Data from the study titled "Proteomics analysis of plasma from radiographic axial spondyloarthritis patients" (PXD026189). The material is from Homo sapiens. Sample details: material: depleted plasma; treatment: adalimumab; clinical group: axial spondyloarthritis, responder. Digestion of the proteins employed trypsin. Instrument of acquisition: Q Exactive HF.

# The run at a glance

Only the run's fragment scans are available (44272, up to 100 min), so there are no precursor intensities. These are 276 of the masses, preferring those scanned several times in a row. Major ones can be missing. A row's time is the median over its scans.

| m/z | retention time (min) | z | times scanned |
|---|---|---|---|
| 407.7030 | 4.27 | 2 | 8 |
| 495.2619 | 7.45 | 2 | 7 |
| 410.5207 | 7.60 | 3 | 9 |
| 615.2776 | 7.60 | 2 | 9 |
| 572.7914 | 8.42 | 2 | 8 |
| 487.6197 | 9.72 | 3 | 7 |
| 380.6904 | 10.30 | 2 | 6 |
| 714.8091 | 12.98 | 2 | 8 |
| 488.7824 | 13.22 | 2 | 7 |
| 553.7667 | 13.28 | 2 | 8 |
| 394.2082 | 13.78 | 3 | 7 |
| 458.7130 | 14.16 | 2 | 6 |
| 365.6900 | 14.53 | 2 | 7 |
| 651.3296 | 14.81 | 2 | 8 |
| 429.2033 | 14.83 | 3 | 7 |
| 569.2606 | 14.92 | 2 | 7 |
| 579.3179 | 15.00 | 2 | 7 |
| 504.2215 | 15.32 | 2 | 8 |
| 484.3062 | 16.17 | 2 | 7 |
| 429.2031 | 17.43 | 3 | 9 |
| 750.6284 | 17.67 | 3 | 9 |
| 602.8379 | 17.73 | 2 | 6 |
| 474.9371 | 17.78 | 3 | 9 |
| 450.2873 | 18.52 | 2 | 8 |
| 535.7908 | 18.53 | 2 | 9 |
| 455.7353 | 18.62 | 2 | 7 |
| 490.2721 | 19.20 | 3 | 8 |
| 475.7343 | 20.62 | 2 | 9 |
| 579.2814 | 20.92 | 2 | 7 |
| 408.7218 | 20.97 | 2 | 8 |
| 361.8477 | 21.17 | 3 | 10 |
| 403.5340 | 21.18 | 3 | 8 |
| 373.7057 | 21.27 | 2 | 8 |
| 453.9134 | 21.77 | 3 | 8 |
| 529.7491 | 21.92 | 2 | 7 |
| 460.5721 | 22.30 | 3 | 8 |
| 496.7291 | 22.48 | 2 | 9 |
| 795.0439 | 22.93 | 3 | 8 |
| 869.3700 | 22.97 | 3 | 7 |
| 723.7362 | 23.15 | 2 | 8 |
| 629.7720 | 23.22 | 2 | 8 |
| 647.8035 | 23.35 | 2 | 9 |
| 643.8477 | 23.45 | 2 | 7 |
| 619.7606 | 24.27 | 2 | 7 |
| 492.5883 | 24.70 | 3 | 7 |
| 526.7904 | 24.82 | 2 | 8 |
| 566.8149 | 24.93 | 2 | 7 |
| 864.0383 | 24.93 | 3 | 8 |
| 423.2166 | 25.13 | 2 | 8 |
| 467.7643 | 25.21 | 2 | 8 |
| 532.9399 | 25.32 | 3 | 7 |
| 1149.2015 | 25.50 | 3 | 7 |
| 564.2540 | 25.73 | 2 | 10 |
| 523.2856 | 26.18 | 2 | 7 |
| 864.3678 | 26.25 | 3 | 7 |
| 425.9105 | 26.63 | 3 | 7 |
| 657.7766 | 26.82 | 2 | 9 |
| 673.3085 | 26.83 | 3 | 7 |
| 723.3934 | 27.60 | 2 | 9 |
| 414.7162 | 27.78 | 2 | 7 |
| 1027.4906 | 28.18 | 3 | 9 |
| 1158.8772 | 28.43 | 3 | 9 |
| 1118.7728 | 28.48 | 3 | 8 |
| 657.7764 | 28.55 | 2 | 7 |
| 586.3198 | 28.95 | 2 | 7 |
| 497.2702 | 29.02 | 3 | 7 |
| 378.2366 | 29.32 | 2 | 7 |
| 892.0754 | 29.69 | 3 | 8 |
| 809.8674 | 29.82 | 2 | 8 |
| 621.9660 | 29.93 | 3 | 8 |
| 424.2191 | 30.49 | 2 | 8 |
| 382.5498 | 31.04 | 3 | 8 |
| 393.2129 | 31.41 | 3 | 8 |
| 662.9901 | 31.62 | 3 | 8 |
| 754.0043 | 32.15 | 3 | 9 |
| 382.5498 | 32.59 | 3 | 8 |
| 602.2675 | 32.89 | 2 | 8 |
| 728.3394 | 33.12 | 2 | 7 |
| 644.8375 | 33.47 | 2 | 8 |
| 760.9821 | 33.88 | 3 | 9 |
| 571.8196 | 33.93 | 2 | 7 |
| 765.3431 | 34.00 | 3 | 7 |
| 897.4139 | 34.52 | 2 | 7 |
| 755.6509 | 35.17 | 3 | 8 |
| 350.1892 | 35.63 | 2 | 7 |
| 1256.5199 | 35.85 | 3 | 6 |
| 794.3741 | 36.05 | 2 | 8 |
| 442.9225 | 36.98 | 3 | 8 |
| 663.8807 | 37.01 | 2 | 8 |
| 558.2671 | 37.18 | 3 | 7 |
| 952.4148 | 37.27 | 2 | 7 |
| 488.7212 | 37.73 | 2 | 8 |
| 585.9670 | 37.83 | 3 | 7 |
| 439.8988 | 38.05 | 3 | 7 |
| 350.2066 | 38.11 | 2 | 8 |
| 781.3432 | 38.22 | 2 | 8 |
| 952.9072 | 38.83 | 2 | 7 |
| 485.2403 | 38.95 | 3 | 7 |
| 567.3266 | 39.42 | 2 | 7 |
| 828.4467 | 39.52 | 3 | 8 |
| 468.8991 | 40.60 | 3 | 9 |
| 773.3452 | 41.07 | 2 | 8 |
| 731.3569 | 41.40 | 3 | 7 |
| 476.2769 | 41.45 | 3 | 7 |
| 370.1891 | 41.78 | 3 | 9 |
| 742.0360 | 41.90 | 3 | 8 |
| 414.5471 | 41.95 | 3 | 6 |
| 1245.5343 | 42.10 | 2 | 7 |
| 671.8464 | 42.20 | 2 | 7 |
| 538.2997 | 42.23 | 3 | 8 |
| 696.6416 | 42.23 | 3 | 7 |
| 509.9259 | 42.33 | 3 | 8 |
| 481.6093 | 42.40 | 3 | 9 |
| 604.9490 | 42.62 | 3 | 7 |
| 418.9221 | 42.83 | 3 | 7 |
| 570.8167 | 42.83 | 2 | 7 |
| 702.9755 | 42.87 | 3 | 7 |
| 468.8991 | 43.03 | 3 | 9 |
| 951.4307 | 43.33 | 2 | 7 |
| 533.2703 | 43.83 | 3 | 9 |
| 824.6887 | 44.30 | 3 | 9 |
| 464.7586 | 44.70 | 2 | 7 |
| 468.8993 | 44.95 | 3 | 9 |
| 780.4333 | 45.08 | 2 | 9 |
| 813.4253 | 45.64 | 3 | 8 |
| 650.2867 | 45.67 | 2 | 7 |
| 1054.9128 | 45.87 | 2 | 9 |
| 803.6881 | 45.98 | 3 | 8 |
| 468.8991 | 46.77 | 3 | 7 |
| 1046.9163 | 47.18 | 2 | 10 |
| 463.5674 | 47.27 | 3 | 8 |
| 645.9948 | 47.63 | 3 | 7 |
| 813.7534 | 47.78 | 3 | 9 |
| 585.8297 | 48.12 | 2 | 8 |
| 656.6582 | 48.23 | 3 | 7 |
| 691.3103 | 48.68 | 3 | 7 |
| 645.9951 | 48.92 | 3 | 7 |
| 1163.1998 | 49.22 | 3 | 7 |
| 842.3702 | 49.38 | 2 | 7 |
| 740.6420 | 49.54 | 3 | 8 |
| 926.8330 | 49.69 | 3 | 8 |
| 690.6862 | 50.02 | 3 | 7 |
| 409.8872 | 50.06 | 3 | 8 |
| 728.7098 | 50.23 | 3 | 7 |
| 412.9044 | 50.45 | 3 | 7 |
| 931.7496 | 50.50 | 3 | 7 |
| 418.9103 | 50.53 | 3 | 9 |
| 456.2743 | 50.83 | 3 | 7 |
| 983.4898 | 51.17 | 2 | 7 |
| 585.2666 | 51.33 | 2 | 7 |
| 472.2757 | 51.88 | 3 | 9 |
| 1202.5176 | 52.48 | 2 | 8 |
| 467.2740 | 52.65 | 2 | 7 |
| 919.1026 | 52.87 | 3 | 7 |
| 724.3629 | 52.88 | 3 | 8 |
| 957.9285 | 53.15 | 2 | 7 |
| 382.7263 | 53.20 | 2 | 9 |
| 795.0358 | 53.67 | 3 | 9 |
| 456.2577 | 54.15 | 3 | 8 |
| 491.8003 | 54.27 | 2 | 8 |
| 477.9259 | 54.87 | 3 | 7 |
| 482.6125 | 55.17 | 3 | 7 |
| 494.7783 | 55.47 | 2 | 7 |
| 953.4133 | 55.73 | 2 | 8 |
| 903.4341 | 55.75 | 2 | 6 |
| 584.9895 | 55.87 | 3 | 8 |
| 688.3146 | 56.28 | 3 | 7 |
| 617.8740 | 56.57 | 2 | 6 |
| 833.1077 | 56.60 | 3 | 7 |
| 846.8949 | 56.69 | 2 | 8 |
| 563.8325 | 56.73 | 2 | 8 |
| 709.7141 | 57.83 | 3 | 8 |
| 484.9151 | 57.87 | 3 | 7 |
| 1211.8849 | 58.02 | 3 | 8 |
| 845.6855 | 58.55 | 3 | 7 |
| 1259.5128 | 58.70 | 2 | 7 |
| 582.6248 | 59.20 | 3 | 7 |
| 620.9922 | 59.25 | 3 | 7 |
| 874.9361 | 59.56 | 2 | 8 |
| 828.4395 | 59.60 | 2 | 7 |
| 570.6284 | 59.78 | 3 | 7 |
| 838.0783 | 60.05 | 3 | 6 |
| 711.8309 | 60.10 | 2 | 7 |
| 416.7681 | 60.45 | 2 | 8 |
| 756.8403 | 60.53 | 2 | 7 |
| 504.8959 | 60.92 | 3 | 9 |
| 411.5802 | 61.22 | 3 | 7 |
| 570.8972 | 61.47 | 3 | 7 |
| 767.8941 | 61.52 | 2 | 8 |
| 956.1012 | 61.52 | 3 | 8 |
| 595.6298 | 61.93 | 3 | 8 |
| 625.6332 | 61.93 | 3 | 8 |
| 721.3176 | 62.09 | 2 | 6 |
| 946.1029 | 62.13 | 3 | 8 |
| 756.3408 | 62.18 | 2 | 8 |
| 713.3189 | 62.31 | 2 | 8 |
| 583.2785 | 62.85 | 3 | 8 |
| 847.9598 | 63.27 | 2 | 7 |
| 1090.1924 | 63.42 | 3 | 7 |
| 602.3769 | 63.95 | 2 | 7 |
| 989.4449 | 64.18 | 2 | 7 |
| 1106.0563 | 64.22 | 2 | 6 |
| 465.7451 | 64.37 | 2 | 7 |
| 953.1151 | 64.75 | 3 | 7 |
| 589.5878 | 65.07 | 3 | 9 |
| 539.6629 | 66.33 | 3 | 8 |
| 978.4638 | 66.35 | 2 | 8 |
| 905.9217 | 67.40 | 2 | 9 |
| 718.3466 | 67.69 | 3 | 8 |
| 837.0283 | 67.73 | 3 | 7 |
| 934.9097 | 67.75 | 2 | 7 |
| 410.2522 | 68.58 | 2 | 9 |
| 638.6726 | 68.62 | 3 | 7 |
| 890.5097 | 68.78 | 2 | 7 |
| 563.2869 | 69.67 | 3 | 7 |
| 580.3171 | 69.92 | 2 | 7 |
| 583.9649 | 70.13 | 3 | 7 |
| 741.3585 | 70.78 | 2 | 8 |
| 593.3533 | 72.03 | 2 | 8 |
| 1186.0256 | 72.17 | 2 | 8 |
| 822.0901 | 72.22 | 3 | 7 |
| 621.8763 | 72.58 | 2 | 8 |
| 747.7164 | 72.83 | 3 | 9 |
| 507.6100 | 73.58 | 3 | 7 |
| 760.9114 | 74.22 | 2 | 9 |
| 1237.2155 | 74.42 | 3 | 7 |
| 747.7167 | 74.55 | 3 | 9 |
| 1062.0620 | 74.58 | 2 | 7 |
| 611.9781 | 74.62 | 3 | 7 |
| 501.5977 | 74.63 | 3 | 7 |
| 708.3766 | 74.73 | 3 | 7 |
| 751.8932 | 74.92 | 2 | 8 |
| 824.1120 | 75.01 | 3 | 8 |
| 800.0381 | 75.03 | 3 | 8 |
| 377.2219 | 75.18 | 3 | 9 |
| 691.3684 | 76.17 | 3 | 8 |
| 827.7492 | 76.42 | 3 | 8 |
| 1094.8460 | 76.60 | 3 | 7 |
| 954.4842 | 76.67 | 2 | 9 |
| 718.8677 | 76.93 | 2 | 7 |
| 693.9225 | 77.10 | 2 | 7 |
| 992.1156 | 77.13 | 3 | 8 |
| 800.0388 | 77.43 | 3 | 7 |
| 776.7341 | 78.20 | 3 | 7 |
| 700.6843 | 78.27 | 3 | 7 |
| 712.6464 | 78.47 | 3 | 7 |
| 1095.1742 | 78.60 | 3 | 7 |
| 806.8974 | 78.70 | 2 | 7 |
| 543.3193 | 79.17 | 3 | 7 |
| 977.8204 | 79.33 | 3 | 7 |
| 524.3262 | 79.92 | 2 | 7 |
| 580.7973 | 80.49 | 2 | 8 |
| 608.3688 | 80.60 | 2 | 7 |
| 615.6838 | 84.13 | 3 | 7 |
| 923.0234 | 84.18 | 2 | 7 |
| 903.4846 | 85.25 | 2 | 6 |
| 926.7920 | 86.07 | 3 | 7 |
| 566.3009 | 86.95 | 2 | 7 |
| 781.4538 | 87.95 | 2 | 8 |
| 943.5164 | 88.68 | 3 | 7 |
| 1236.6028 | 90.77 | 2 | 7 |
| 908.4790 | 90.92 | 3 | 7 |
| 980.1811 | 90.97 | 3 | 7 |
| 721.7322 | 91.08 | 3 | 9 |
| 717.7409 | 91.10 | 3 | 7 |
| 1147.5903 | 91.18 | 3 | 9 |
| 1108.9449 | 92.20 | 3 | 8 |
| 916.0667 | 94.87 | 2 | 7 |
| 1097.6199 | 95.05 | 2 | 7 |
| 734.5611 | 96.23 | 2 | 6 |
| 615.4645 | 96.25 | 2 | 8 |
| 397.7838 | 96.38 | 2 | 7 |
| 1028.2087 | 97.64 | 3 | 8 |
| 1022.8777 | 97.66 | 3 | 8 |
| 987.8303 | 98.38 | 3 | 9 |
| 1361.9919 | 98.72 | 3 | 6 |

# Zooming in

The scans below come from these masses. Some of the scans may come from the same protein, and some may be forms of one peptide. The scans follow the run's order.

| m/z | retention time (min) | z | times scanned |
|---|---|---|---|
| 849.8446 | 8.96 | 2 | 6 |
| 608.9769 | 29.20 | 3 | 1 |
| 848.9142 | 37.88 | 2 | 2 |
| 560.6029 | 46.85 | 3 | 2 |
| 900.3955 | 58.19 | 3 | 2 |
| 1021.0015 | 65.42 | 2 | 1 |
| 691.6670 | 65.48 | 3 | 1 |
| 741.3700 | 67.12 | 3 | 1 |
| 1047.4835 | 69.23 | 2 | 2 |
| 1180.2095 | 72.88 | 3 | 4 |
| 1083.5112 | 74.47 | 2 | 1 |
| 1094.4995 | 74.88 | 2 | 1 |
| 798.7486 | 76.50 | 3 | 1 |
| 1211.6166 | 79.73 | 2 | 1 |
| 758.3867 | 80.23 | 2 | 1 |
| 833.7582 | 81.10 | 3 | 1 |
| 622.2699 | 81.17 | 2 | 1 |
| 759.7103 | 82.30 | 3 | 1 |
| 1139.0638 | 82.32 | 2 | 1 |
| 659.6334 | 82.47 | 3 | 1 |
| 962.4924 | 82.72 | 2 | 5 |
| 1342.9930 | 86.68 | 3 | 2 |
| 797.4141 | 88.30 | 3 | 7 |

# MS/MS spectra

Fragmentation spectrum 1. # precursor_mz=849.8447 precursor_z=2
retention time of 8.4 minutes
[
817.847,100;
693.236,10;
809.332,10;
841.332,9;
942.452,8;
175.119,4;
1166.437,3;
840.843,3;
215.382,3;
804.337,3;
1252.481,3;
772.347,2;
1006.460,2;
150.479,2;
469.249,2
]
Annotated peaks:
| m/z | ion |
|---|---|
| 175.119 | y_1 |
| 1006.460 | y_8 |
| 693.236 | b_5 |
| 1166.437 | b_9 |
| 469.249 | y_4-CH4SO |
| 942.452 | y_8-CH4SO |
| 817.847 | prec-CH4SO²⁺ |
| 840.843 | prec-H2O²⁺ |
| 841.332 | prec-NH3²⁺ |
Leading candidate: KC(+57.02)C(+57.02)EDGMRENPM(+15.99)R (probable); else KC(+57.02)C(+57.02)EDGM(+15.99)RENPMR (unlikely)

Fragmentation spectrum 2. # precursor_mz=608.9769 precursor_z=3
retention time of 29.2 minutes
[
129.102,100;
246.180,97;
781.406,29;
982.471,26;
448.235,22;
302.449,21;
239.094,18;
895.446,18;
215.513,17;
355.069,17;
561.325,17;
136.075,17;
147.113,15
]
Annotated peaks:
| m/z | ion |
|---|---|
| 147.113 | y_1 |
| 246.180 | y_2 |
| 448.235 | y_4 |
| 561.325 | y_5 |
| 781.406 | y_7 |
| 895.446 | y_8 |
| 982.471 | y_9 |
| 129.102 | y_1-H2O |
| 136.075 | immonium Y |
Leading candidate: KC(+57.02)TKPDLSNGYISDVK (probable)

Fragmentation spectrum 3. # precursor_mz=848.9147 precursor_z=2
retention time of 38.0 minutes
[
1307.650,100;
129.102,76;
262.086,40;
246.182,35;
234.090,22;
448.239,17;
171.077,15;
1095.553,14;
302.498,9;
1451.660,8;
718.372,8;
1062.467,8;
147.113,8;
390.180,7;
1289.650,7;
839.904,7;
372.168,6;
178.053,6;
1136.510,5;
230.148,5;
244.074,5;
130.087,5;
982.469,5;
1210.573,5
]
Against scan 2, the neutral mass is about 128.09 Da lighter. Recurring here: scan 2's y_1, y_2, y_4 and y_9.
Annotated peaks:
| m/z | ion |
|---|---|
| 147.113 | y_1 |
| 246.182 | y_2 |
| 448.239 | y_4 |
| 982.469 | y_9 |
| 1095.553 | y_10 |
| 1210.573 | y_11 |
| 1307.650 | y_12 |
| 718.372 | y_13²⁺ |
| 262.086 | b_2 |
| 390.180 | b_3 |
| 1136.510 | b_10 |
| 1451.660 | b_13 |
| 129.102 | y_1-H2O |
| 130.087 | y_1-NH3 |
| 1289.650 | y_12-H2O |
| 244.074 | b_2-H2O |
| 372.168 | b_3-H2O |
| 234.090 | a_2 |
| 839.904 | prec-H2O²⁺ |
| 230.148 | TK internal |
Leading candidate: C(+57.02)TKPDLSNGYISDVK (confident)

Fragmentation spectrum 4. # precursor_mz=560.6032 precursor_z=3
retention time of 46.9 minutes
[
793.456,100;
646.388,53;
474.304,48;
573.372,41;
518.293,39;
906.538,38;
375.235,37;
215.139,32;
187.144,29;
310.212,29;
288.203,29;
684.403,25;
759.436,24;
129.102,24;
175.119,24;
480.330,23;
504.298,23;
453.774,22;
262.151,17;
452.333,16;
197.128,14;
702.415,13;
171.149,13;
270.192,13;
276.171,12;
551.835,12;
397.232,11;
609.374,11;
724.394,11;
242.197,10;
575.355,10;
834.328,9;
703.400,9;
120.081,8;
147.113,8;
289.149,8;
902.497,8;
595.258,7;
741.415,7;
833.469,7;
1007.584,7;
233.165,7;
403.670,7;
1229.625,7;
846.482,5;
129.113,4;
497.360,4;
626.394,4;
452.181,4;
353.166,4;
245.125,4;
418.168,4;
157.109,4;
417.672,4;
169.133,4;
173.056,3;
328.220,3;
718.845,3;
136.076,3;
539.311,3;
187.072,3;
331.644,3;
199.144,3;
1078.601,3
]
Annotated peaks:
| m/z | ion |
|---|---|
| 175.119 | y_1 |
| 262.151 | y_2 |
| 375.235 | y_3 |
| 474.304 | y_4 |
| 573.372 | y_5 |
| 702.415 | y_6 |
| 759.436 | y_7 |
| 270.192 | b_2 |
| 480.330 | b_4 |
| 609.374 | b_5 |
| 834.328 | b_7 |
| 417.672 | b_7²⁺ |
| 157.109 | y_1-H2O |
| 245.125 | y_2-NH3 |
| 684.403 | y_6-H2O |
| 452.181 | b_8-H2O²⁺ |
| 129.113 | a_1 |
| 242.197 | a_2 |
| 452.333 | a_4 |
Leading candidate: RIPIEDGSGEVVLSR plus an iron(III) ion in place of three protons (+52.911 Da), site not determined (probable)

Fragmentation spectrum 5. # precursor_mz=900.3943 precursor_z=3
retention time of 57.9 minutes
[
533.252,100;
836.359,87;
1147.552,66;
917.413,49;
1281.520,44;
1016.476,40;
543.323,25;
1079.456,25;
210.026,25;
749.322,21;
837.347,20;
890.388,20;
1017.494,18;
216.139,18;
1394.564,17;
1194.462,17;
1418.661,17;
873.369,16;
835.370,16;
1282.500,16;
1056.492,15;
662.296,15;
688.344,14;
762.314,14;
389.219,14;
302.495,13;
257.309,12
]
Annotated peaks:
| m/z | ion |
|---|---|
| 533.252 | y_4 |
| 662.296 | y_5 |
| 749.322 | y_6 |
| 836.359 | y_7 |
| 1079.456 | y_9 |
| 1194.462 | y_10 |
| 1281.520 | y_11 |
| 917.413 | b_9 |
| 1016.476 | b_10 |
Leading candidate: TTGGKDEEVVQC(+57.02)LSDGWSSQ(+0.98)PTC(+57.02)R isolated at M+1 (probable); else TTGGKDEEVVQ(+0.98)C(+57.02)LSDGWSSQ(+0.98)PTC(+57.02)R (unlikely)

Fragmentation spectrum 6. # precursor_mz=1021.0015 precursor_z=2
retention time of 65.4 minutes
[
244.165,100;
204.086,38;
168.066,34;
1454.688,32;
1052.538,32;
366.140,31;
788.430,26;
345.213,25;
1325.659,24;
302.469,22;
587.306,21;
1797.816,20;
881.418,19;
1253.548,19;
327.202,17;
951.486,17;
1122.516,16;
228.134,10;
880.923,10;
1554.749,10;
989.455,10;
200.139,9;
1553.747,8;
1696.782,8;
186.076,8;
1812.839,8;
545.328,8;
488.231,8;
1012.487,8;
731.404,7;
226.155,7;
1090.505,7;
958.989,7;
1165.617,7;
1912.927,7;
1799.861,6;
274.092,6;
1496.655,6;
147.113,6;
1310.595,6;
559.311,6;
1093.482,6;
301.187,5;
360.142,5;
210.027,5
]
Annotated peaks:
| m/z | ion |
|---|---|
| 147.113 | y_1 |
| 244.165 | y_2 |
| 345.213 | y_3 |
| 545.328 | y_5 |
| 731.404 | y_6 |
| 788.430 | y_7 |
| 951.486 | y_8 |
| 1052.538 | y_9 |
| 1165.617 | y_10 |
| 1325.659 | y_11 |
| 1454.688 | y_12 |
| 1553.747 | y_13 |
| 1912.927 | y_16 |
| 488.231 | b_4 |
| 587.306 | b_5 |
| 989.455 | b_8 |
| 1090.505 | b_9 |
| 1253.548 | b_10 |
| 1310.595 | b_11 |
| 1496.655 | b_12 |
| 1696.782 | b_14 |
| 1797.816 | b_15 |
| 226.155 | y_2-H2O |
| 327.202 | y_3-H2O |
| 559.311 | a_5 |
| 1012.487 | prec-NH3²⁺ |
| 360.142 | TEE internal |
| 1554.749 | y_13+i |
Leading candidate: KTEEVEC(+57.02)LTYGWSLTPK (confident)

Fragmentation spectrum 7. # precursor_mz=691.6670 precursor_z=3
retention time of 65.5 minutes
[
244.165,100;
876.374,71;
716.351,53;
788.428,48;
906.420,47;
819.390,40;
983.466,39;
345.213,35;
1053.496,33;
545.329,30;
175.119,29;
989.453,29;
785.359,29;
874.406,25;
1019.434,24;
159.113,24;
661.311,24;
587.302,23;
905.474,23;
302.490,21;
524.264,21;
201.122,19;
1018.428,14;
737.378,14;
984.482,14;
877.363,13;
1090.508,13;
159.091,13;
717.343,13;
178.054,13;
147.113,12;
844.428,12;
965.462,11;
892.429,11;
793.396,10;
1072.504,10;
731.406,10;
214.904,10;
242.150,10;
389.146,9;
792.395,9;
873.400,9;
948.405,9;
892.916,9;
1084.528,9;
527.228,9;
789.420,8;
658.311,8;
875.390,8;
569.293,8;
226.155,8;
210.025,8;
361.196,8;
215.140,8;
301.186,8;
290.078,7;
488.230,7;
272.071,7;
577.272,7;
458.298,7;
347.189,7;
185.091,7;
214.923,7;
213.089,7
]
Annotated peaks: no assignments
Leading candidate: unknown

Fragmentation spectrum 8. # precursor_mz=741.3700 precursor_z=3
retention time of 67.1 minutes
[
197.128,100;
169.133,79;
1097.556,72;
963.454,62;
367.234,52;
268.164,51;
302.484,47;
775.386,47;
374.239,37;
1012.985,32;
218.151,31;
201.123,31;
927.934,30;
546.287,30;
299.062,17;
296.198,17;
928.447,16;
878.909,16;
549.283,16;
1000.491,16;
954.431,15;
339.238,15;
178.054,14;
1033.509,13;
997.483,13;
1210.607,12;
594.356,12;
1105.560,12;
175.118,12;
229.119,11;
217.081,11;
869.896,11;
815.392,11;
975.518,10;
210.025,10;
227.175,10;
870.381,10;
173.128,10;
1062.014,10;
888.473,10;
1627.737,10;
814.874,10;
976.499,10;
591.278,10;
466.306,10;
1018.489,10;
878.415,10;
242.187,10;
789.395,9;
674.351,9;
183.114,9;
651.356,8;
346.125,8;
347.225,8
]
Annotated peaks:
| m/z | ion |
|---|---|
| 218.151 | y_2 |
| 374.239 | y_4 |
| 546.287 | y_6 |
| 674.351 | y_7 |
| 775.386 | y_8 |
| 888.473 | y_9 |
| 975.518 | y_10 |
| 814.874 | y_16²⁺ |
| 878.909 | y_17²⁺ |
| 928.447 | y_18²⁺ |
| 1062.014 | y_21²⁺ |
| 197.128 | b_2 |
| 296.198 | b_3 |
| 367.234 | b_4 |
| 466.306 | b_5 |
| 594.356 | b_6 |
| 201.123 | y_2-NH3 |
| 869.896 | y_17-H2O²⁺ |
| 870.381 | y_17-NH3²⁺ |
| 169.133 | a_2 |
| 339.238 | a_4 |
| 217.081 | DT internal |
| 268.164 | PVA internal |
Leading candidate: VPVAVQGEDTVQSLTQGDGVAK plus an aluminium ion in place of three protons (+23.958 Da), site not determined (probable)

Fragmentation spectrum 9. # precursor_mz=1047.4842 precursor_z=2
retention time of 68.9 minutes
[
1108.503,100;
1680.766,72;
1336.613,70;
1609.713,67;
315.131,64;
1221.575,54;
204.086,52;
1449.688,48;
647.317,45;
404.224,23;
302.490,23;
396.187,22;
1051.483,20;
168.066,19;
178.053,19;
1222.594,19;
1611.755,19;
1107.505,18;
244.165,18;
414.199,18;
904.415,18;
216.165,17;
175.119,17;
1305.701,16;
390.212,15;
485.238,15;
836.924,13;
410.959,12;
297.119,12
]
Annotated peaks:
| m/z | ion |
|---|---|
| 175.119 | y_1 |
| 404.224 | y_3 |
| 647.317 | y_6 |
| 904.415 | y_8 |
| 1051.483 | y_9 |
| 1108.503 | y_10 |
| 1221.575 | y_11 |
| 1336.613 | y_12 |
| 1449.688 | y_13 |
| 1609.713 | y_14 |
| 1680.766 | y_15 |
| 315.131 | b_3 |
| 414.199 | b_4 |
| 485.238 | b_5 |
| 297.119 | b_3-H2O |
| 396.187 | b_4-H2O |
Leading candidate: EANVAC(+57.02)LDLGFQQ(+0.98)GADTQR (possible); else EANVAC(+57.02)LDLGFQ(+0.98)QGADTQR (possible)

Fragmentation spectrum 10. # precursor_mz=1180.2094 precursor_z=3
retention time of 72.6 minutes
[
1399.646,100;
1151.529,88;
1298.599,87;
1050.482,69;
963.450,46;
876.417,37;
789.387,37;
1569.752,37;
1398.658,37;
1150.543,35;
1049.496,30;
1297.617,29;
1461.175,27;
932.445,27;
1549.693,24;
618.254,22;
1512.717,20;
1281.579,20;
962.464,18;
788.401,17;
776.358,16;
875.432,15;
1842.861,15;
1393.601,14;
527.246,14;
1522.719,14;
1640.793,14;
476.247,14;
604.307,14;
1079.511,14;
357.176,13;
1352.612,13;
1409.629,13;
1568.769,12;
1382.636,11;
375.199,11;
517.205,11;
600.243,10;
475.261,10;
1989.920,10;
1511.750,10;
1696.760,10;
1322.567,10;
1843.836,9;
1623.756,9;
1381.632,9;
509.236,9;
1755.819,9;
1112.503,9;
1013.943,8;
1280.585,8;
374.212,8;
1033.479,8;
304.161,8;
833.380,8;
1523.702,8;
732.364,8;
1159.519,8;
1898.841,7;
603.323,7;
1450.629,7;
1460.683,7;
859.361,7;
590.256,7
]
Annotated peaks:
| m/z | ion |
|---|---|
| 304.161 | y_2 |
| 375.199 | y_3 |
| 476.247 | y_4 |
| 604.307 | y_5 |
| 732.364 | y_6 |
| 789.387 | y_7 |
| 876.417 | y_8 |
| 963.450 | y_9 |
| 1050.482 | y_10 |
| 1151.529 | y_11 |
| 1298.599 | y_12 |
| 1399.646 | y_13 |
| 1512.717 | y_14 |
| 1569.752 | y_15 |
| 1640.793 | y_16 |
| 1755.819 | y_17 |
| 1842.861 | y_18 |
| 1989.920 | y_19 |
| 1461.175 | y_29²⁺ |
| 357.176 | b_4 |
| 517.205 | b_5 |
| 618.254 | b_6 |
| 859.361 | b_9 |
| 1159.519 | b_12 |
| 1322.567 | b_13 |
| 1393.601 | b_14 |
| 1450.629 | b_15 |
| 1549.693 | b_16 |
| 1696.760 | b_17 |
| 1898.841 | b_19 |
| 1013.943 | b_21²⁺ |
| 1280.585 | y_12-H2O |
| 1281.579 | y_12-NH3 |
| 1381.632 | y_13-H2O |
| 1623.756 | y_16-NH3 |
| 600.243 | b_6-H2O |
| 1112.503 | b_23-NH3²⁺ |
| 1382.636 | y_13-H2O+i |
Leading candidate: ADIGC(+57.02)TPGSGKDYAGVFSDAGLTFTSSSGQQTAQ(+0.98)R (probable)

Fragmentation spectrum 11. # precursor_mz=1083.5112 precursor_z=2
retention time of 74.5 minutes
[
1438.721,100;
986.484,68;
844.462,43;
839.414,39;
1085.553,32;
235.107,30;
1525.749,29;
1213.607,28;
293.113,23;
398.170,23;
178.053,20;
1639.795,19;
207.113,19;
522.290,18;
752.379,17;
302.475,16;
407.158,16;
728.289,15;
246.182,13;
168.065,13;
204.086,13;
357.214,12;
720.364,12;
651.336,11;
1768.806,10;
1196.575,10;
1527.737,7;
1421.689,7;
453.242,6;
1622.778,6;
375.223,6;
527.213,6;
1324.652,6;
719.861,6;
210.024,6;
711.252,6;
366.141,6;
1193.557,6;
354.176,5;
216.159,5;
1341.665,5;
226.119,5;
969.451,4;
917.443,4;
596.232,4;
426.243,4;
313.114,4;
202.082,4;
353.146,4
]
Annotated peaks:
| m/z | ion |
|---|---|
| 246.182 | y_2 |
| 375.223 | y_3 |
| 522.290 | y_4 |
| 651.336 | y_5 |
| 752.379 | y_6 |
| 839.414 | y_7 |
| 986.484 | y_8 |
| 1085.553 | y_9 |
| 1213.607 | y_10 |
| 1341.665 | y_11 |
| 1438.721 | y_12 |
| 719.861 | y_12²⁺ |
| 1525.749 | y_13 |
| 1639.795 | y_14 |
| 235.107 | b_2 |
| 398.170 | b_3 |
| 527.213 | b_4 |
| 728.289 | b_6 |
| 357.214 | y_3-H2O |
| 969.451 | y_8-NH3 |
| 1196.575 | y_10-NH3 |
| 1324.652 | y_11-NH3 |
| 1421.689 | y_12-NH3 |
| 1622.778 | y_14-NH3 |
| 711.252 | b_6-NH3 |
| 207.113 | a_2 |
| 202.082 | NS internal |
| 226.119 | PQ internal |
| 293.113 | YE internal |
| 354.176 | PQQ internal |
| 407.158 | YEN internal |
| 453.242 | PQQV internal |
Leading candidate: AYYENSPQQVFSTEFEVK (probable)

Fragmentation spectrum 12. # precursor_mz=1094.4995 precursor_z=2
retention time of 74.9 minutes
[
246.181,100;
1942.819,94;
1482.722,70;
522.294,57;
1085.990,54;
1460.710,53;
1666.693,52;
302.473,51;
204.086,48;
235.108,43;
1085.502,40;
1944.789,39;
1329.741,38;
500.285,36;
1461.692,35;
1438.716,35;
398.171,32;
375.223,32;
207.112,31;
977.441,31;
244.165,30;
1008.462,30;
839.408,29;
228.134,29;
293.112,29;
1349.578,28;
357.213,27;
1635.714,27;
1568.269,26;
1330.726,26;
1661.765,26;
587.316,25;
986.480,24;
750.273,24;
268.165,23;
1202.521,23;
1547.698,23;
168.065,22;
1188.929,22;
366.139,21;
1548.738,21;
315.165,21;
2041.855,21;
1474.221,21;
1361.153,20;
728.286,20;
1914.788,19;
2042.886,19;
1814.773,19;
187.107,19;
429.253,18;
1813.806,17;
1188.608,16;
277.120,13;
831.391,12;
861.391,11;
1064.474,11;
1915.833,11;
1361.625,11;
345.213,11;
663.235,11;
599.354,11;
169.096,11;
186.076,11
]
Annotated peaks: no assignments
Leading candidate: unknown

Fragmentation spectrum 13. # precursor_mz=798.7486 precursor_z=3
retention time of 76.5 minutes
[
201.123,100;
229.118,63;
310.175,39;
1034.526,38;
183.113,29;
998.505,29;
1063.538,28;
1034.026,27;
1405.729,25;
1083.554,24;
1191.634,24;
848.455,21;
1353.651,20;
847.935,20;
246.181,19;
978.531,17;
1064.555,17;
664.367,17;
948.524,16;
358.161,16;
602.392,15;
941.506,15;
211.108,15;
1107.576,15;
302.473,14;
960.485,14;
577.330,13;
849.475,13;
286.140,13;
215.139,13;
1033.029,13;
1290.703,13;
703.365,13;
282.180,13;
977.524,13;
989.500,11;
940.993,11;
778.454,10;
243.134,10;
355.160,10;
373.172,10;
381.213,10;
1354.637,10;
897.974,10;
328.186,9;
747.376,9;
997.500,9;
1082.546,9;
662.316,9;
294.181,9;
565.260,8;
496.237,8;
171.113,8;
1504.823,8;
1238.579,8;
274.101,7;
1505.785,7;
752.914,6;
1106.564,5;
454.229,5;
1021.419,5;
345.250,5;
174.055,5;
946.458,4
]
Annotated peaks:
| m/z | ion |
|---|---|
| 246.181 | y_2 |
| 345.250 | y_3 |
| 602.392 | y_6 |
| 948.524 | y_9 |
| 1063.538 | y_10 |
| 1191.634 | y_11 |
| 1290.703 | y_12 |
| 1405.729 | y_13 |
| 703.365 | y_13²⁺ |
| 1504.823 | y_14 |
| 752.914 | y_14²⁺ |
| 847.935 | y_15²⁺ |
| 940.993 | y_17²⁺ |
| 998.505 | y_18²⁺ |
| 1034.026 | y_19²⁺ |
| 1083.554 | y_20²⁺ |
| 229.118 | b_2 |
| 328.186 | b_3 |
| 989.500 | b_9 |
| 211.108 | b_2-H2O |
| 310.175 | b_3-H2O |
| 381.213 | b_4-H2O |
| 496.237 | b_5-H2O |
| 201.123 | a_2 |
| 171.113 | VA internal |
| 274.101 | ADS internal |
| 286.140 | VAD internal |
| 373.172 | VADS internal |
| 1034.526 | y_19²⁺+i |
Leading candidate: EVVADSVW(+3.99)VDVKDSC(+57.02)VGSLVVK (probable)

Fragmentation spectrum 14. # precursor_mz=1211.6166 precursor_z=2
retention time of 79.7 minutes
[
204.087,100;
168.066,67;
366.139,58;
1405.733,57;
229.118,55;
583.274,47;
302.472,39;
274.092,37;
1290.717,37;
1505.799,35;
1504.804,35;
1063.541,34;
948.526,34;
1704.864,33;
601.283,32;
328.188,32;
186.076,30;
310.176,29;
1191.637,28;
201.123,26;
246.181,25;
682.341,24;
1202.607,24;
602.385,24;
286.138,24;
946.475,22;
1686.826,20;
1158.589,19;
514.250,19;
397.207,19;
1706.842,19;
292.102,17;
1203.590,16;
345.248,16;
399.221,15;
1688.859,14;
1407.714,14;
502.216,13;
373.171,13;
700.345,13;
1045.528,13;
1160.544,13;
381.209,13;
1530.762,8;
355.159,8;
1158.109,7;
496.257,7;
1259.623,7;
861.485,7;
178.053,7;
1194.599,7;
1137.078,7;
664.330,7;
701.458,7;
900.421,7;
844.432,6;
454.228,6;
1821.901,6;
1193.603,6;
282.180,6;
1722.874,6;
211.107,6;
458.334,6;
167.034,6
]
Against scan 13, the neutral mass is about 27.99 Da heavier. Shared peaks include that scan's y_3, y_6, y_9, y_10, y_11, y_12, y_13 and y_14.
Annotated peaks:
| m/z | ion |
|---|---|
| 246.181 | y_2 |
| 345.248 | y_3 |
| 458.334 | y_4 |
| 602.385 | y_6 |
| 701.458 | y_7 |
| 861.485 | y_8 |
| 948.526 | y_9 |
| 1063.541 | y_10 |
| 1191.637 | y_11 |
| 1290.717 | y_12 |
| 1405.733 | y_13 |
| 1504.804 | y_14 |
| 1722.874 | y_15 |
| 229.118 | b_2 |
| 328.188 | b_3 |
| 399.221 | b_4 |
| 514.250 | b_5 |
| 601.283 | b_6 |
| 700.345 | b_7 |
| 1045.528 | y_10-H2O |
| 1704.864 | y_15-H2O |
| 946.475 | y_17-NH3²⁺ |
| 211.107 | b_2-H2O |
| 310.176 | b_3-H2O |
| 381.209 | b_4-H2O |
| 583.274 | b_6-H2O |
| 682.341 | b_7-H2O |
| 201.123 | a_2 |
| 1202.607 | prec-H2O²⁺ |
| 286.138 | VAD internal |
| 373.171 | VADS internal |
| 1505.799 | y_14+i |
Leading candidate: EVVADSVW(+31.99)VDVKDSC(+57.02)VGSLVVK (probable)

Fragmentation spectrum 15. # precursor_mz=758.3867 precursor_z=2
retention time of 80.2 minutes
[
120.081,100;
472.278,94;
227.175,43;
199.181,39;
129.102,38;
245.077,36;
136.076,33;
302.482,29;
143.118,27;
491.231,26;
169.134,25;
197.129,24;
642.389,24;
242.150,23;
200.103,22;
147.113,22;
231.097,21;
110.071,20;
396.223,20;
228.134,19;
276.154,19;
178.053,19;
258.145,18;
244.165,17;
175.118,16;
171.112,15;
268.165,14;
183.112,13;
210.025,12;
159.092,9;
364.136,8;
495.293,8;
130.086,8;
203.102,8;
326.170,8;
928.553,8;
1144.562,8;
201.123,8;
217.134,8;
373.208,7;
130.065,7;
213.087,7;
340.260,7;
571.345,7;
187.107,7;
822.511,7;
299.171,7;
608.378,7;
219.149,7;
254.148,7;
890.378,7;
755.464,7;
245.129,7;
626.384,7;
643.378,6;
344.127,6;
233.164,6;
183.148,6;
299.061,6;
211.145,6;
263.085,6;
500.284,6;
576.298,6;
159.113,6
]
Annotated peaks:
| m/z | ion |
|---|---|
| 263.085 | y_2 |
| 364.136 | y_3 |
| 890.378 | y_8 |
| 227.175 | b_2 |
| 340.260 | b_3 |
| 626.384 | b_6 |
| 822.511 | b_8 |
| 245.077 | y_2-H2O |
| 608.378 | b_6-H2O |
| 199.181 | a_2 |
Leading candidate: ILLQGTPVAQMTED (likely)

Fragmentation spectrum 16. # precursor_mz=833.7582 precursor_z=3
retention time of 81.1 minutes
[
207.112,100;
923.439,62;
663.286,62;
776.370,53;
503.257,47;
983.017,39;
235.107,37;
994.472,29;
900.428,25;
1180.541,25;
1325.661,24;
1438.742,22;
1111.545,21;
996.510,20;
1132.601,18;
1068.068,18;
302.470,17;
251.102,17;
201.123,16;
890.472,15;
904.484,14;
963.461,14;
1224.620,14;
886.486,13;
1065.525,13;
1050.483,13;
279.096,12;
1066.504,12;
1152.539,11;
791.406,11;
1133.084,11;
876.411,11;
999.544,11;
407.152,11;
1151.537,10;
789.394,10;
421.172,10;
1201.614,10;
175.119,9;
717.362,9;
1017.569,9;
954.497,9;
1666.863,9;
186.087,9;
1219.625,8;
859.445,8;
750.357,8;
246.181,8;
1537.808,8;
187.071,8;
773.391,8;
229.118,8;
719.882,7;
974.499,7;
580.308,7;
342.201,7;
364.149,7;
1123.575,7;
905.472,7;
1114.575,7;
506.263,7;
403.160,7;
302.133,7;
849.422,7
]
Annotated peaks:
| m/z | ion |
|---|---|
| 246.181 | y_2 |
| 859.445 | y_7 |
| 996.510 | y_8 |
| 1111.545 | y_9 |
| 1224.620 | y_10 |
| 1325.661 | y_11 |
| 1438.742 | y_12 |
| 719.882 | y_12²⁺ |
| 1537.808 | y_13 |
| 1666.863 | y_14 |
| 890.472 | y_15²⁺ |
| 954.497 | y_16²⁺ |
| 983.017 | y_17²⁺ |
| 1068.068 | y_19²⁺ |
| 1132.601 | y_20²⁺ |
| 235.107 | b_2 |
| 364.149 | b_3 |
| 421.172 | b_4 |
| 974.499 | y_17-NH3²⁺ |
| 1123.575 | y_20-H2O²⁺ |
| 403.160 | b_4-H2O |
| 207.112 | a_2 |
| 342.201 | LEV internal |
Leading candidate: SFEGLGQLEVLTLDHNQ(+0.98)LQEVK isolated at M+1 (probable)
Likely also present: EVGTPHGIILDSVDAAFIC(+57.02)PGSSR [z=3] - y_1 175.119, b_2 229.118, y_5 503.257, y_6 663.286, y_7 776.370, b_8 791.406, b_9 904.484, y_8 923.439, y_9 994.472, b_10 1017.569, y_11 1180.541, b_12 1219.625

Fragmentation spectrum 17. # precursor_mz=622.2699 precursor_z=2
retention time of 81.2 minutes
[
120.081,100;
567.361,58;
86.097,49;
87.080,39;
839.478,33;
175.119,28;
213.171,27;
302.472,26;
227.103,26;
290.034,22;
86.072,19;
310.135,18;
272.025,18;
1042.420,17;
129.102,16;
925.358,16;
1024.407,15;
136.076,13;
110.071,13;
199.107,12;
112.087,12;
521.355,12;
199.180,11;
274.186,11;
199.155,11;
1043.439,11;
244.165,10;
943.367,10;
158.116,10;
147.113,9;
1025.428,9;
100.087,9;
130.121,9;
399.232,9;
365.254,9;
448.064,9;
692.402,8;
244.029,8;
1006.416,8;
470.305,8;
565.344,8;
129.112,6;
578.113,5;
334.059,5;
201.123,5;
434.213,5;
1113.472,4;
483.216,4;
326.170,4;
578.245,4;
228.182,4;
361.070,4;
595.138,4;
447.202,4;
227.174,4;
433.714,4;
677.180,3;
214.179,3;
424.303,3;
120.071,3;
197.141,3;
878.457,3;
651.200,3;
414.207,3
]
Annotated peaks:
| m/z | ion |
|---|---|
| 175.119 | y_1 |
| 274.186 | y_2 |
| 470.305 | y_4 |
| 567.361 | y_5 |
| 578.113 | b_4 |
| 677.180 | b_5 |
| 112.087 | immonium R-NH3 |
| 120.081 | immonium F |
| 129.112 | immonium R |
Leading candidate: DFDFVPPVVR with an iron(III) ion in place of three protons (+52.911 Da) (unlocalised) (probable)

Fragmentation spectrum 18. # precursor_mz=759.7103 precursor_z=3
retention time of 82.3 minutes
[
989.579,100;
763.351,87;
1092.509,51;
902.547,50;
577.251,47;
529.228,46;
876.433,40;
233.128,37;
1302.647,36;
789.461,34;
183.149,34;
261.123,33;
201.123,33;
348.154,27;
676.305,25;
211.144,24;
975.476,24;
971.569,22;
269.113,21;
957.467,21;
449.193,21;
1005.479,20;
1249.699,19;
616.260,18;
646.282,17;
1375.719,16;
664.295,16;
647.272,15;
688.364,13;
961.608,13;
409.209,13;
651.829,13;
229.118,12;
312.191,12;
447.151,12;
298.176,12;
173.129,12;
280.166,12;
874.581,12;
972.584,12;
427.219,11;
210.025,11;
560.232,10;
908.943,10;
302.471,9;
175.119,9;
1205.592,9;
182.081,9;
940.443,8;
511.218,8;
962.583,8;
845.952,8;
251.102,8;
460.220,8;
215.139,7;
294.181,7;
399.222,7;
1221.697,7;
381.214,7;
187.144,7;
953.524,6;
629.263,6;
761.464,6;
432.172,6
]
Annotated peaks:
| m/z | ion |
|---|---|
| 175.119 | y_1 |
| 449.193 | y_3 |
| 763.351 | y_6 |
| 876.433 | y_7 |
| 1005.479 | y_8 |
| 1092.509 | y_9 |
| 1205.592 | y_10 |
| 1302.647 | y_11 |
| 651.829 | y_11²⁺ |
| 664.295 | b_6 |
| 975.476 | b_9 |
| 447.151 | b_4-NH3 |
| 560.232 | b_5-NH3 |
| 646.282 | b_6-H2O |
| 647.272 | b_6-NH3 |
| 957.467 | b_9-H2O |
| 280.166 | LSP-H2O internal |
| 294.181 | PLT-H2O internal |
| 298.176 | LSP internal |
| 312.191 | PLT internal |
| 399.222 | SPLT internal |
| 427.219 | PLSE internal |
Leading candidate: QGYDLSPLTPLSELSVQC(+57.02)NR (confident)

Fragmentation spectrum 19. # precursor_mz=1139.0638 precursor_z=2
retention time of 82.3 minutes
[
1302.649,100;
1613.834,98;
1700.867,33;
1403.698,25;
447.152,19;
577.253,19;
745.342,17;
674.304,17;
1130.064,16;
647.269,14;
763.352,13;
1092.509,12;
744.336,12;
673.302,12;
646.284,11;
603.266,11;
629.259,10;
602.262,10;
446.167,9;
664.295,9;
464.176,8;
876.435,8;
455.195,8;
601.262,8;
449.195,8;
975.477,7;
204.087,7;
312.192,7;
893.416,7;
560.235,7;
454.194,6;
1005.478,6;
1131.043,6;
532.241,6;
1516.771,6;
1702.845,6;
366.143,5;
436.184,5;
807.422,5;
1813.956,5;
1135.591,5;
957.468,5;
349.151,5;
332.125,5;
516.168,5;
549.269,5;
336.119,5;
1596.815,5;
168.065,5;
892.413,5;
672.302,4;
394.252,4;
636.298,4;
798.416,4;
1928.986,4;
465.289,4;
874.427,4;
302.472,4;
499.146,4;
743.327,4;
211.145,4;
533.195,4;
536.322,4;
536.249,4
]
The same neutral mass as scan 18, in a different charge state and at about the same time. Shared peaks include scan 18's b_6, b_9, y_3, y_6, y_7, y_8, y_9 and y_11.
Annotated peaks:
| m/z | ion |
|---|---|
| 449.195 | y_3 |
| 763.352 | y_6 |
| 876.435 | y_7 |
| 1005.478 | y_8 |
| 1092.509 | y_9 |
| 1302.649 | y_11 |
| 1403.698 | y_12 |
| 1516.771 | y_13 |
| 1613.834 | y_14 |
| 807.422 | y_14²⁺ |
| 1813.956 | y_16 |
| 1928.986 | y_17 |
| 349.151 | b_3 |
| 464.176 | b_4 |
| 577.253 | b_5 |
| 664.295 | b_6 |
| 874.427 | b_8 |
| 975.477 | b_9 |
| 1700.867 | b_16 |
| 745.342 | y_6-H2O |
| 1596.815 | y_14-NH3 |
| 798.416 | y_14-H2O²⁺ |
| 332.125 | b_3-NH3 |
| 446.167 | b_4-H2O |
| 447.152 | b_4-NH3 |
| 560.235 | b_5-NH3 |
| 646.284 | b_6-H2O |
| 647.269 | b_6-NH3 |
| 743.327 | b_7-H2O |
| 957.468 | b_9-H2O |
| 436.184 | a_4 |
| 549.269 | a_5 |
| 636.298 | a_6 |
| 1130.064 | prec-H2O²⁺ |
| 211.145 | PL internal |
| 312.192 | PLT internal |
| 336.119 | GYD internal |
Leading candidate: QGYDLSPLTPLSELSVQC(+57.02)NR (confident)

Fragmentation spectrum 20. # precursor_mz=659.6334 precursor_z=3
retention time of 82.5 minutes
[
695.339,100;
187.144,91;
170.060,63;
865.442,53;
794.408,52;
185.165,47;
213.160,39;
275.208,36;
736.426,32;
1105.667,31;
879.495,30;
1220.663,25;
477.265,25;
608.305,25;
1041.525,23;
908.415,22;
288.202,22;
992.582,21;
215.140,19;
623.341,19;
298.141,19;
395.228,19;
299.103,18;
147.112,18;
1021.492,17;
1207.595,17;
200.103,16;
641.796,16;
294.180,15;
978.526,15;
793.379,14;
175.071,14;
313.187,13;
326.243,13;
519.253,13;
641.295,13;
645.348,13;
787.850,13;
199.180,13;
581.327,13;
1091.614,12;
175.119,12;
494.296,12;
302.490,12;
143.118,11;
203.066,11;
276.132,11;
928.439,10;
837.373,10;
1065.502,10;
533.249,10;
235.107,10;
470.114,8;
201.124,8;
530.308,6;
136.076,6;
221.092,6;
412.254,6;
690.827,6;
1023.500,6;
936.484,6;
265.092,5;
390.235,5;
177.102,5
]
Annotated peaks:
| m/z | ion |
|---|---|
| 147.112 | y_1 |
| 275.208 | y_2 |
| 390.235 | y_3 |
| 477.265 | y_4 |
| 608.305 | y_5 |
| 695.339 | y_6 |
| 794.408 | y_7 |
| 865.442 | y_8 |
| 978.526 | y_9 |
| 1091.614 | y_10 |
| 1220.663 | y_11 |
| 470.114 | b_4 |
Leading candidate: DSITTWEILAVSMSDKK and an iron(III) ion in place of three protons (+52.911 Da), position not fixed by the fragments (probable)

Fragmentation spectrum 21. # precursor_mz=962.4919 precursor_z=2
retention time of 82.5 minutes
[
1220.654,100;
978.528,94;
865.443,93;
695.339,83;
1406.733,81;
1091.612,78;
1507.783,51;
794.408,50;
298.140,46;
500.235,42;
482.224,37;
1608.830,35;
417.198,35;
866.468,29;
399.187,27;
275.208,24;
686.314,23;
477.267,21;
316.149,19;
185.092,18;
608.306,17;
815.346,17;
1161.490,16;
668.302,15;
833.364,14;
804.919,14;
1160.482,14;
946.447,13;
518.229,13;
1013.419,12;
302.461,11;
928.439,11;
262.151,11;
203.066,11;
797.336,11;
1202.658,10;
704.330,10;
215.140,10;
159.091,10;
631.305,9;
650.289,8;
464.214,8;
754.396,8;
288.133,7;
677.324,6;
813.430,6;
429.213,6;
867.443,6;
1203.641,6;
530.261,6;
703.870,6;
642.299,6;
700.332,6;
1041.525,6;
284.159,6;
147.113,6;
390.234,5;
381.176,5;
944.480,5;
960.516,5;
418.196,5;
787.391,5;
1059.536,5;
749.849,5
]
Against scan 20, this peptide measures about 52.91 Da lighter. Shared peaks include scan 20's y_4, y_5, y_6, y_7, y_8, y_9, y_10 and y_11. Shifted by that mass: scan 20's b_4 to 417.198.
Annotated peaks:
| m/z | ion |
|---|---|
| 147.113 | y_1 |
| 275.208 | y_2 |
| 390.234 | y_3 |
| 477.267 | y_4 |
| 608.306 | y_5 |
| 695.339 | y_6 |
| 794.408 | y_7 |
| 865.443 | y_8 |
| 978.528 | y_9 |
| 1091.612 | y_10 |
| 1220.654 | y_11 |
| 1406.733 | y_12 |
| 703.870 | y_12²⁺ |
| 1507.783 | y_13 |
| 754.396 | y_13²⁺ |
| 1608.830 | y_14 |
| 804.919 | y_14²⁺ |
| 203.066 | b_2 |
| 316.149 | b_3 |
| 417.198 | b_4 |
| 704.330 | b_6 |
| 833.364 | b_7 |
| 946.447 | b_8 |
| 1059.536 | b_9 |
| 677.324 | y_6-H2O |
| 960.516 | y_9-H2O |
| 298.140 | b_3-H2O |
| 399.187 | b_4-H2O |
| 500.235 | b_5-H2O |
| 686.314 | b_6-H2O |
| 928.439 | b_8-H2O |
| 1041.525 | b_9-H2O |
| 215.140 | IT internal |
| 288.133 | TW internal |
| 429.213 | WEI internal |
| 530.261 | TWEI internal |
| 159.091 | immonium W |
Leading candidate: DSITTWEILAVSMSDKK (confident)

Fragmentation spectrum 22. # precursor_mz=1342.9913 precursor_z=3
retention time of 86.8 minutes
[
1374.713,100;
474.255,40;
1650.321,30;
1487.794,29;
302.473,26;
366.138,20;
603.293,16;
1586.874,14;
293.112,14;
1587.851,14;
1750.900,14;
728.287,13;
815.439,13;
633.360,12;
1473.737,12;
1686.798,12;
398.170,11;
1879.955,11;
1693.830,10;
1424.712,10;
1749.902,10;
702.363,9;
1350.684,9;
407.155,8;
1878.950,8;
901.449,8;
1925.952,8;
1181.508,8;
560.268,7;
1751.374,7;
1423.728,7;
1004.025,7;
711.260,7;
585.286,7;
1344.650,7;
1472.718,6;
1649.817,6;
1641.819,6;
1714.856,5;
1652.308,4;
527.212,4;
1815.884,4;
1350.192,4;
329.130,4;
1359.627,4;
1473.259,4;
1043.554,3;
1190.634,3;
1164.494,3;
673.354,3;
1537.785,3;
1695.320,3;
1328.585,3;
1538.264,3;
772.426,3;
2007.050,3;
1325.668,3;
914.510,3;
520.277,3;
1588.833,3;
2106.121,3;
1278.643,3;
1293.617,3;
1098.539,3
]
Relative to scan 11, the neutral mass is about 1860.94 Da heavier. The peaks in common include scan 11's b_3, b_4 and b_6. Shifted by that mass, divided by the ion's charge: scan 11's y_12²⁺ to 1650.321 (y_28²⁺ here).
Annotated peaks:
| m/z | ion |
|---|---|
| 474.255 | y_4 |
| 603.293 | y_5 |
| 702.363 | y_6 |
| 815.439 | y_7 |
| 914.510 | y_8 |
| 1043.554 | y_9 |
| 1190.634 | y_10 |
| 1374.713 | y_12 |
| 1487.794 | y_13 |
| 1586.874 | y_14 |
| 1749.902 | y_15 |
| 1878.950 | y_16 |
| 2007.050 | y_17 |
| 1004.025 | y_17²⁺ |
| 2106.121 | y_18 |
| 1350.192 | y_23²⁺ |
| 1423.728 | y_24²⁺ |
| 1473.259 | y_25²⁺ |
| 1537.785 | y_26²⁺ |
| 1650.321 | y_28²⁺ |
| 1693.830 | y_29²⁺ |
| 1750.900 | y_30²⁺ |
| 398.170 | b_3 |
| 527.212 | b_4 |
| 728.287 | b_6 |
| 1181.508 | b_10 |
| 1328.585 | b_11 |
| 585.286 | y_5-H2O |
| 1641.819 | y_28-NH3²⁺ |
| 711.260 | b_6-NH3 |
| 1164.494 | b_10-NH3 |
| 293.112 | YE internal |
| 407.155 | YEN internal |
| 520.277 | VKEY internal |
| 560.268 | PSFEV internal |
| 673.354 | PSFEVI internal |
| 1350.684 | y_23²⁺+i |
| 1879.955 | y_16+i |
Leading candidate: AYYENSPQQ(+0.98)VFSTEFEVKEYVLPSFEVIVEPTEK (likely); else AYYENSPQ(+0.98)QVFSTEFEVKEYVLPSFEVIVEPTEK (unlikely)

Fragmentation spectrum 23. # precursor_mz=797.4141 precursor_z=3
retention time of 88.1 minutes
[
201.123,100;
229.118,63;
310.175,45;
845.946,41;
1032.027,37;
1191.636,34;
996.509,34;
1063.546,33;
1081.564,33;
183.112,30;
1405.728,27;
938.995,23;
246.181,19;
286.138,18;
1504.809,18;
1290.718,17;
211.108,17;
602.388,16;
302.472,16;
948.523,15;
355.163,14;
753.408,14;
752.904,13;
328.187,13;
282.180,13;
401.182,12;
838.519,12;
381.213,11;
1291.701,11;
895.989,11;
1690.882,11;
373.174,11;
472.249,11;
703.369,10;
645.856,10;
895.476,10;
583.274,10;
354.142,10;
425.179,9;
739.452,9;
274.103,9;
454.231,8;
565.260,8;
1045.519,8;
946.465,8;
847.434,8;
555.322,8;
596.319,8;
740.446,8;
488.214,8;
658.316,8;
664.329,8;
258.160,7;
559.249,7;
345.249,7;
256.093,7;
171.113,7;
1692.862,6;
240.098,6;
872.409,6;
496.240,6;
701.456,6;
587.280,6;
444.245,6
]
Against scan 13, this peptide measures about 4.00 Da lighter. Recurring here: that scan's y_9, y_10, y_11, y_12, y_13, y_13²⁺, y_14 and y_14²⁺. Shifted by that mass, divided by the ion's charge: that scan's y_15²⁺ to 845.946, y_17²⁺ to 938.995, y_18²⁺ to 996.509, y_19²⁺ to 1032.027, y_20²⁺ to 1081.564.
Annotated peaks:
| m/z | ion |
|---|---|
| 246.181 | y_2 |
| 345.249 | y_3 |
| 602.388 | y_6 |
| 701.456 | y_7 |
| 948.523 | y_9 |
| 1063.546 | y_10 |
| 1191.636 | y_11 |
| 596.319 | y_11²⁺ |
| 1290.718 | y_12 |
| 645.856 | y_12²⁺ |
| 1405.728 | y_13 |
| 703.369 | y_13²⁺ |
| 1504.809 | y_14 |
| 752.904 | y_14²⁺ |
| 1690.882 | y_15 |
| 845.946 | y_15²⁺ |
| 895.476 | y_16²⁺ |
| 938.995 | y_17²⁺ |
| 996.509 | y_18²⁺ |
| 1032.027 | y_19²⁺ |
| 1081.564 | y_20²⁺ |
| 229.118 | b_2 |
| 328.187 | b_3 |
| 211.108 | b_2-H2O |
| 310.175 | b_3-H2O |
| 381.213 | b_4-H2O |
| 496.240 | b_5-H2O |
| 583.274 | b_6-H2O |
| 201.123 | a_2 |
| 171.113 | VA internal |
| 256.093 | ADS-H2O internal |
| 274.103 | ADS internal |
| 286.138 | VAD internal |
| 373.174 | VADS internal |
| 401.182 | WVD internal |
| 488.214 | DSVW internal |
| 753.408 | y_14²⁺+i |
Leading candidate: EVVADSVWVDVKDSC(+57.02)VGSLVVK (confident)

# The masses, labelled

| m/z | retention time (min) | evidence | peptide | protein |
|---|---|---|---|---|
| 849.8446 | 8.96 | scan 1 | KC(+57.02)C(+57.02)EDGMRENPM(+15.99)R (site uncertain) | C3 |
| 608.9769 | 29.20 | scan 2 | KC(+57.02)TKPDLSNGYISDVK | F13B |
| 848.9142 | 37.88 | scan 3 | C(+57.02)TKPDLSNGYISDVK | F13B |
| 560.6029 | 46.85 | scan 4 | RIPIEDGSGEVVLSR with an iron(III) ion in place of three protons (+52.911 Da); the site is not settled | C3 |
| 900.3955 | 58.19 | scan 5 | TTGGKDEEVVQC(+57.02)LSDGWSSQ(+0.98)PTC(+57.02)R isolated at M+1 | F13B |
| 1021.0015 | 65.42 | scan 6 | KTEEVEC(+57.02)LTYGWSLTPK | F13B |
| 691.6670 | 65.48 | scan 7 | unknown | - |
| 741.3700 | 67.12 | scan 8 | VPVAVQGEDTVQSLTQGDGVAK plus an aluminium ion in place of three protons (+23.958 Da), site not determined | C3 |
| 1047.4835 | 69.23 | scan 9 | EANVAC(+57.02)LDLGFQQ(+0.98)GADTQR (site uncertain) | CFI |
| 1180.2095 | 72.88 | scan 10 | ADIGC(+57.02)TPGSGKDYAGVFSDAGLTFTSSSGQQTAQ(+0.98)R | C3 |
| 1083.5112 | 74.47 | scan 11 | AYYENSPQQVFSTEFEVK | C3 |
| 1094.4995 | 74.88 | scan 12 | unknown | - |
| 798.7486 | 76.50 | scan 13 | EVVADSVW(+3.99)VDVKDSC(+57.02)VGSLVVK | C3 |
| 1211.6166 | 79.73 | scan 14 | EVVADSVW(+31.99)VDVKDSC(+57.02)VGSLVVK | C3 |
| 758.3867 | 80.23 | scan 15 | ILLQGTPVAQMTED (uncertain) | C3, if the peptide is right |
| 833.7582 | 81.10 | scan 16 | SFEGLGQLEVLTLDHNQ(+0.98)LQEVK isolated at M+1 | IGFALS |
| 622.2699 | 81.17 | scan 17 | DFDFVPPVVR and an iron(III) ion in place of three protons (+52.911 Da), position not fixed by the fragments | C3 |
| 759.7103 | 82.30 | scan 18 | QGYDLSPLTPLSELSVQC(+57.02)NR | F13B |
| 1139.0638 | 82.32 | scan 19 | QGYDLSPLTPLSELSVQC(+57.02)NR | F13B |
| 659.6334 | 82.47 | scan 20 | DSITTWEILAVSMSDKK and an iron(III) ion in place of three protons (+52.911 Da), position not fixed by the fragments | C3 |
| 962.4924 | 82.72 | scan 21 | DSITTWEILAVSMSDKK | C3 |
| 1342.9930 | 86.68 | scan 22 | AYYENSPQQ(+0.98)VFSTEFEVKEYVLPSFEVIVEPTEK (site uncertain) | C3 |
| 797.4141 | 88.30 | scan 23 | EVVADSVWVDVKDSC(+57.02)VGSLVVK | C3 |

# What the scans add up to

- Scans 1, 4, 8, 10, 11, 13, 14, 17, 20, 21, 22 and 23: 9 peptides of Complement C3 (C3, P01024). These scans cover residues 208-241, 290-304, 387-408, 545-566, 623-657, 692-704, 797-813 and 1245-1254 of its 1663 residues. Scan 15 may belong here too.
- Scans 2, 3, 5, 6, 18 and 19: 5 peptides of Coagulation factor XIII B chain (F13B, P05160). These scans cover residues 90-105, 124-147, 191-207 and 488-507 of its 661 residues.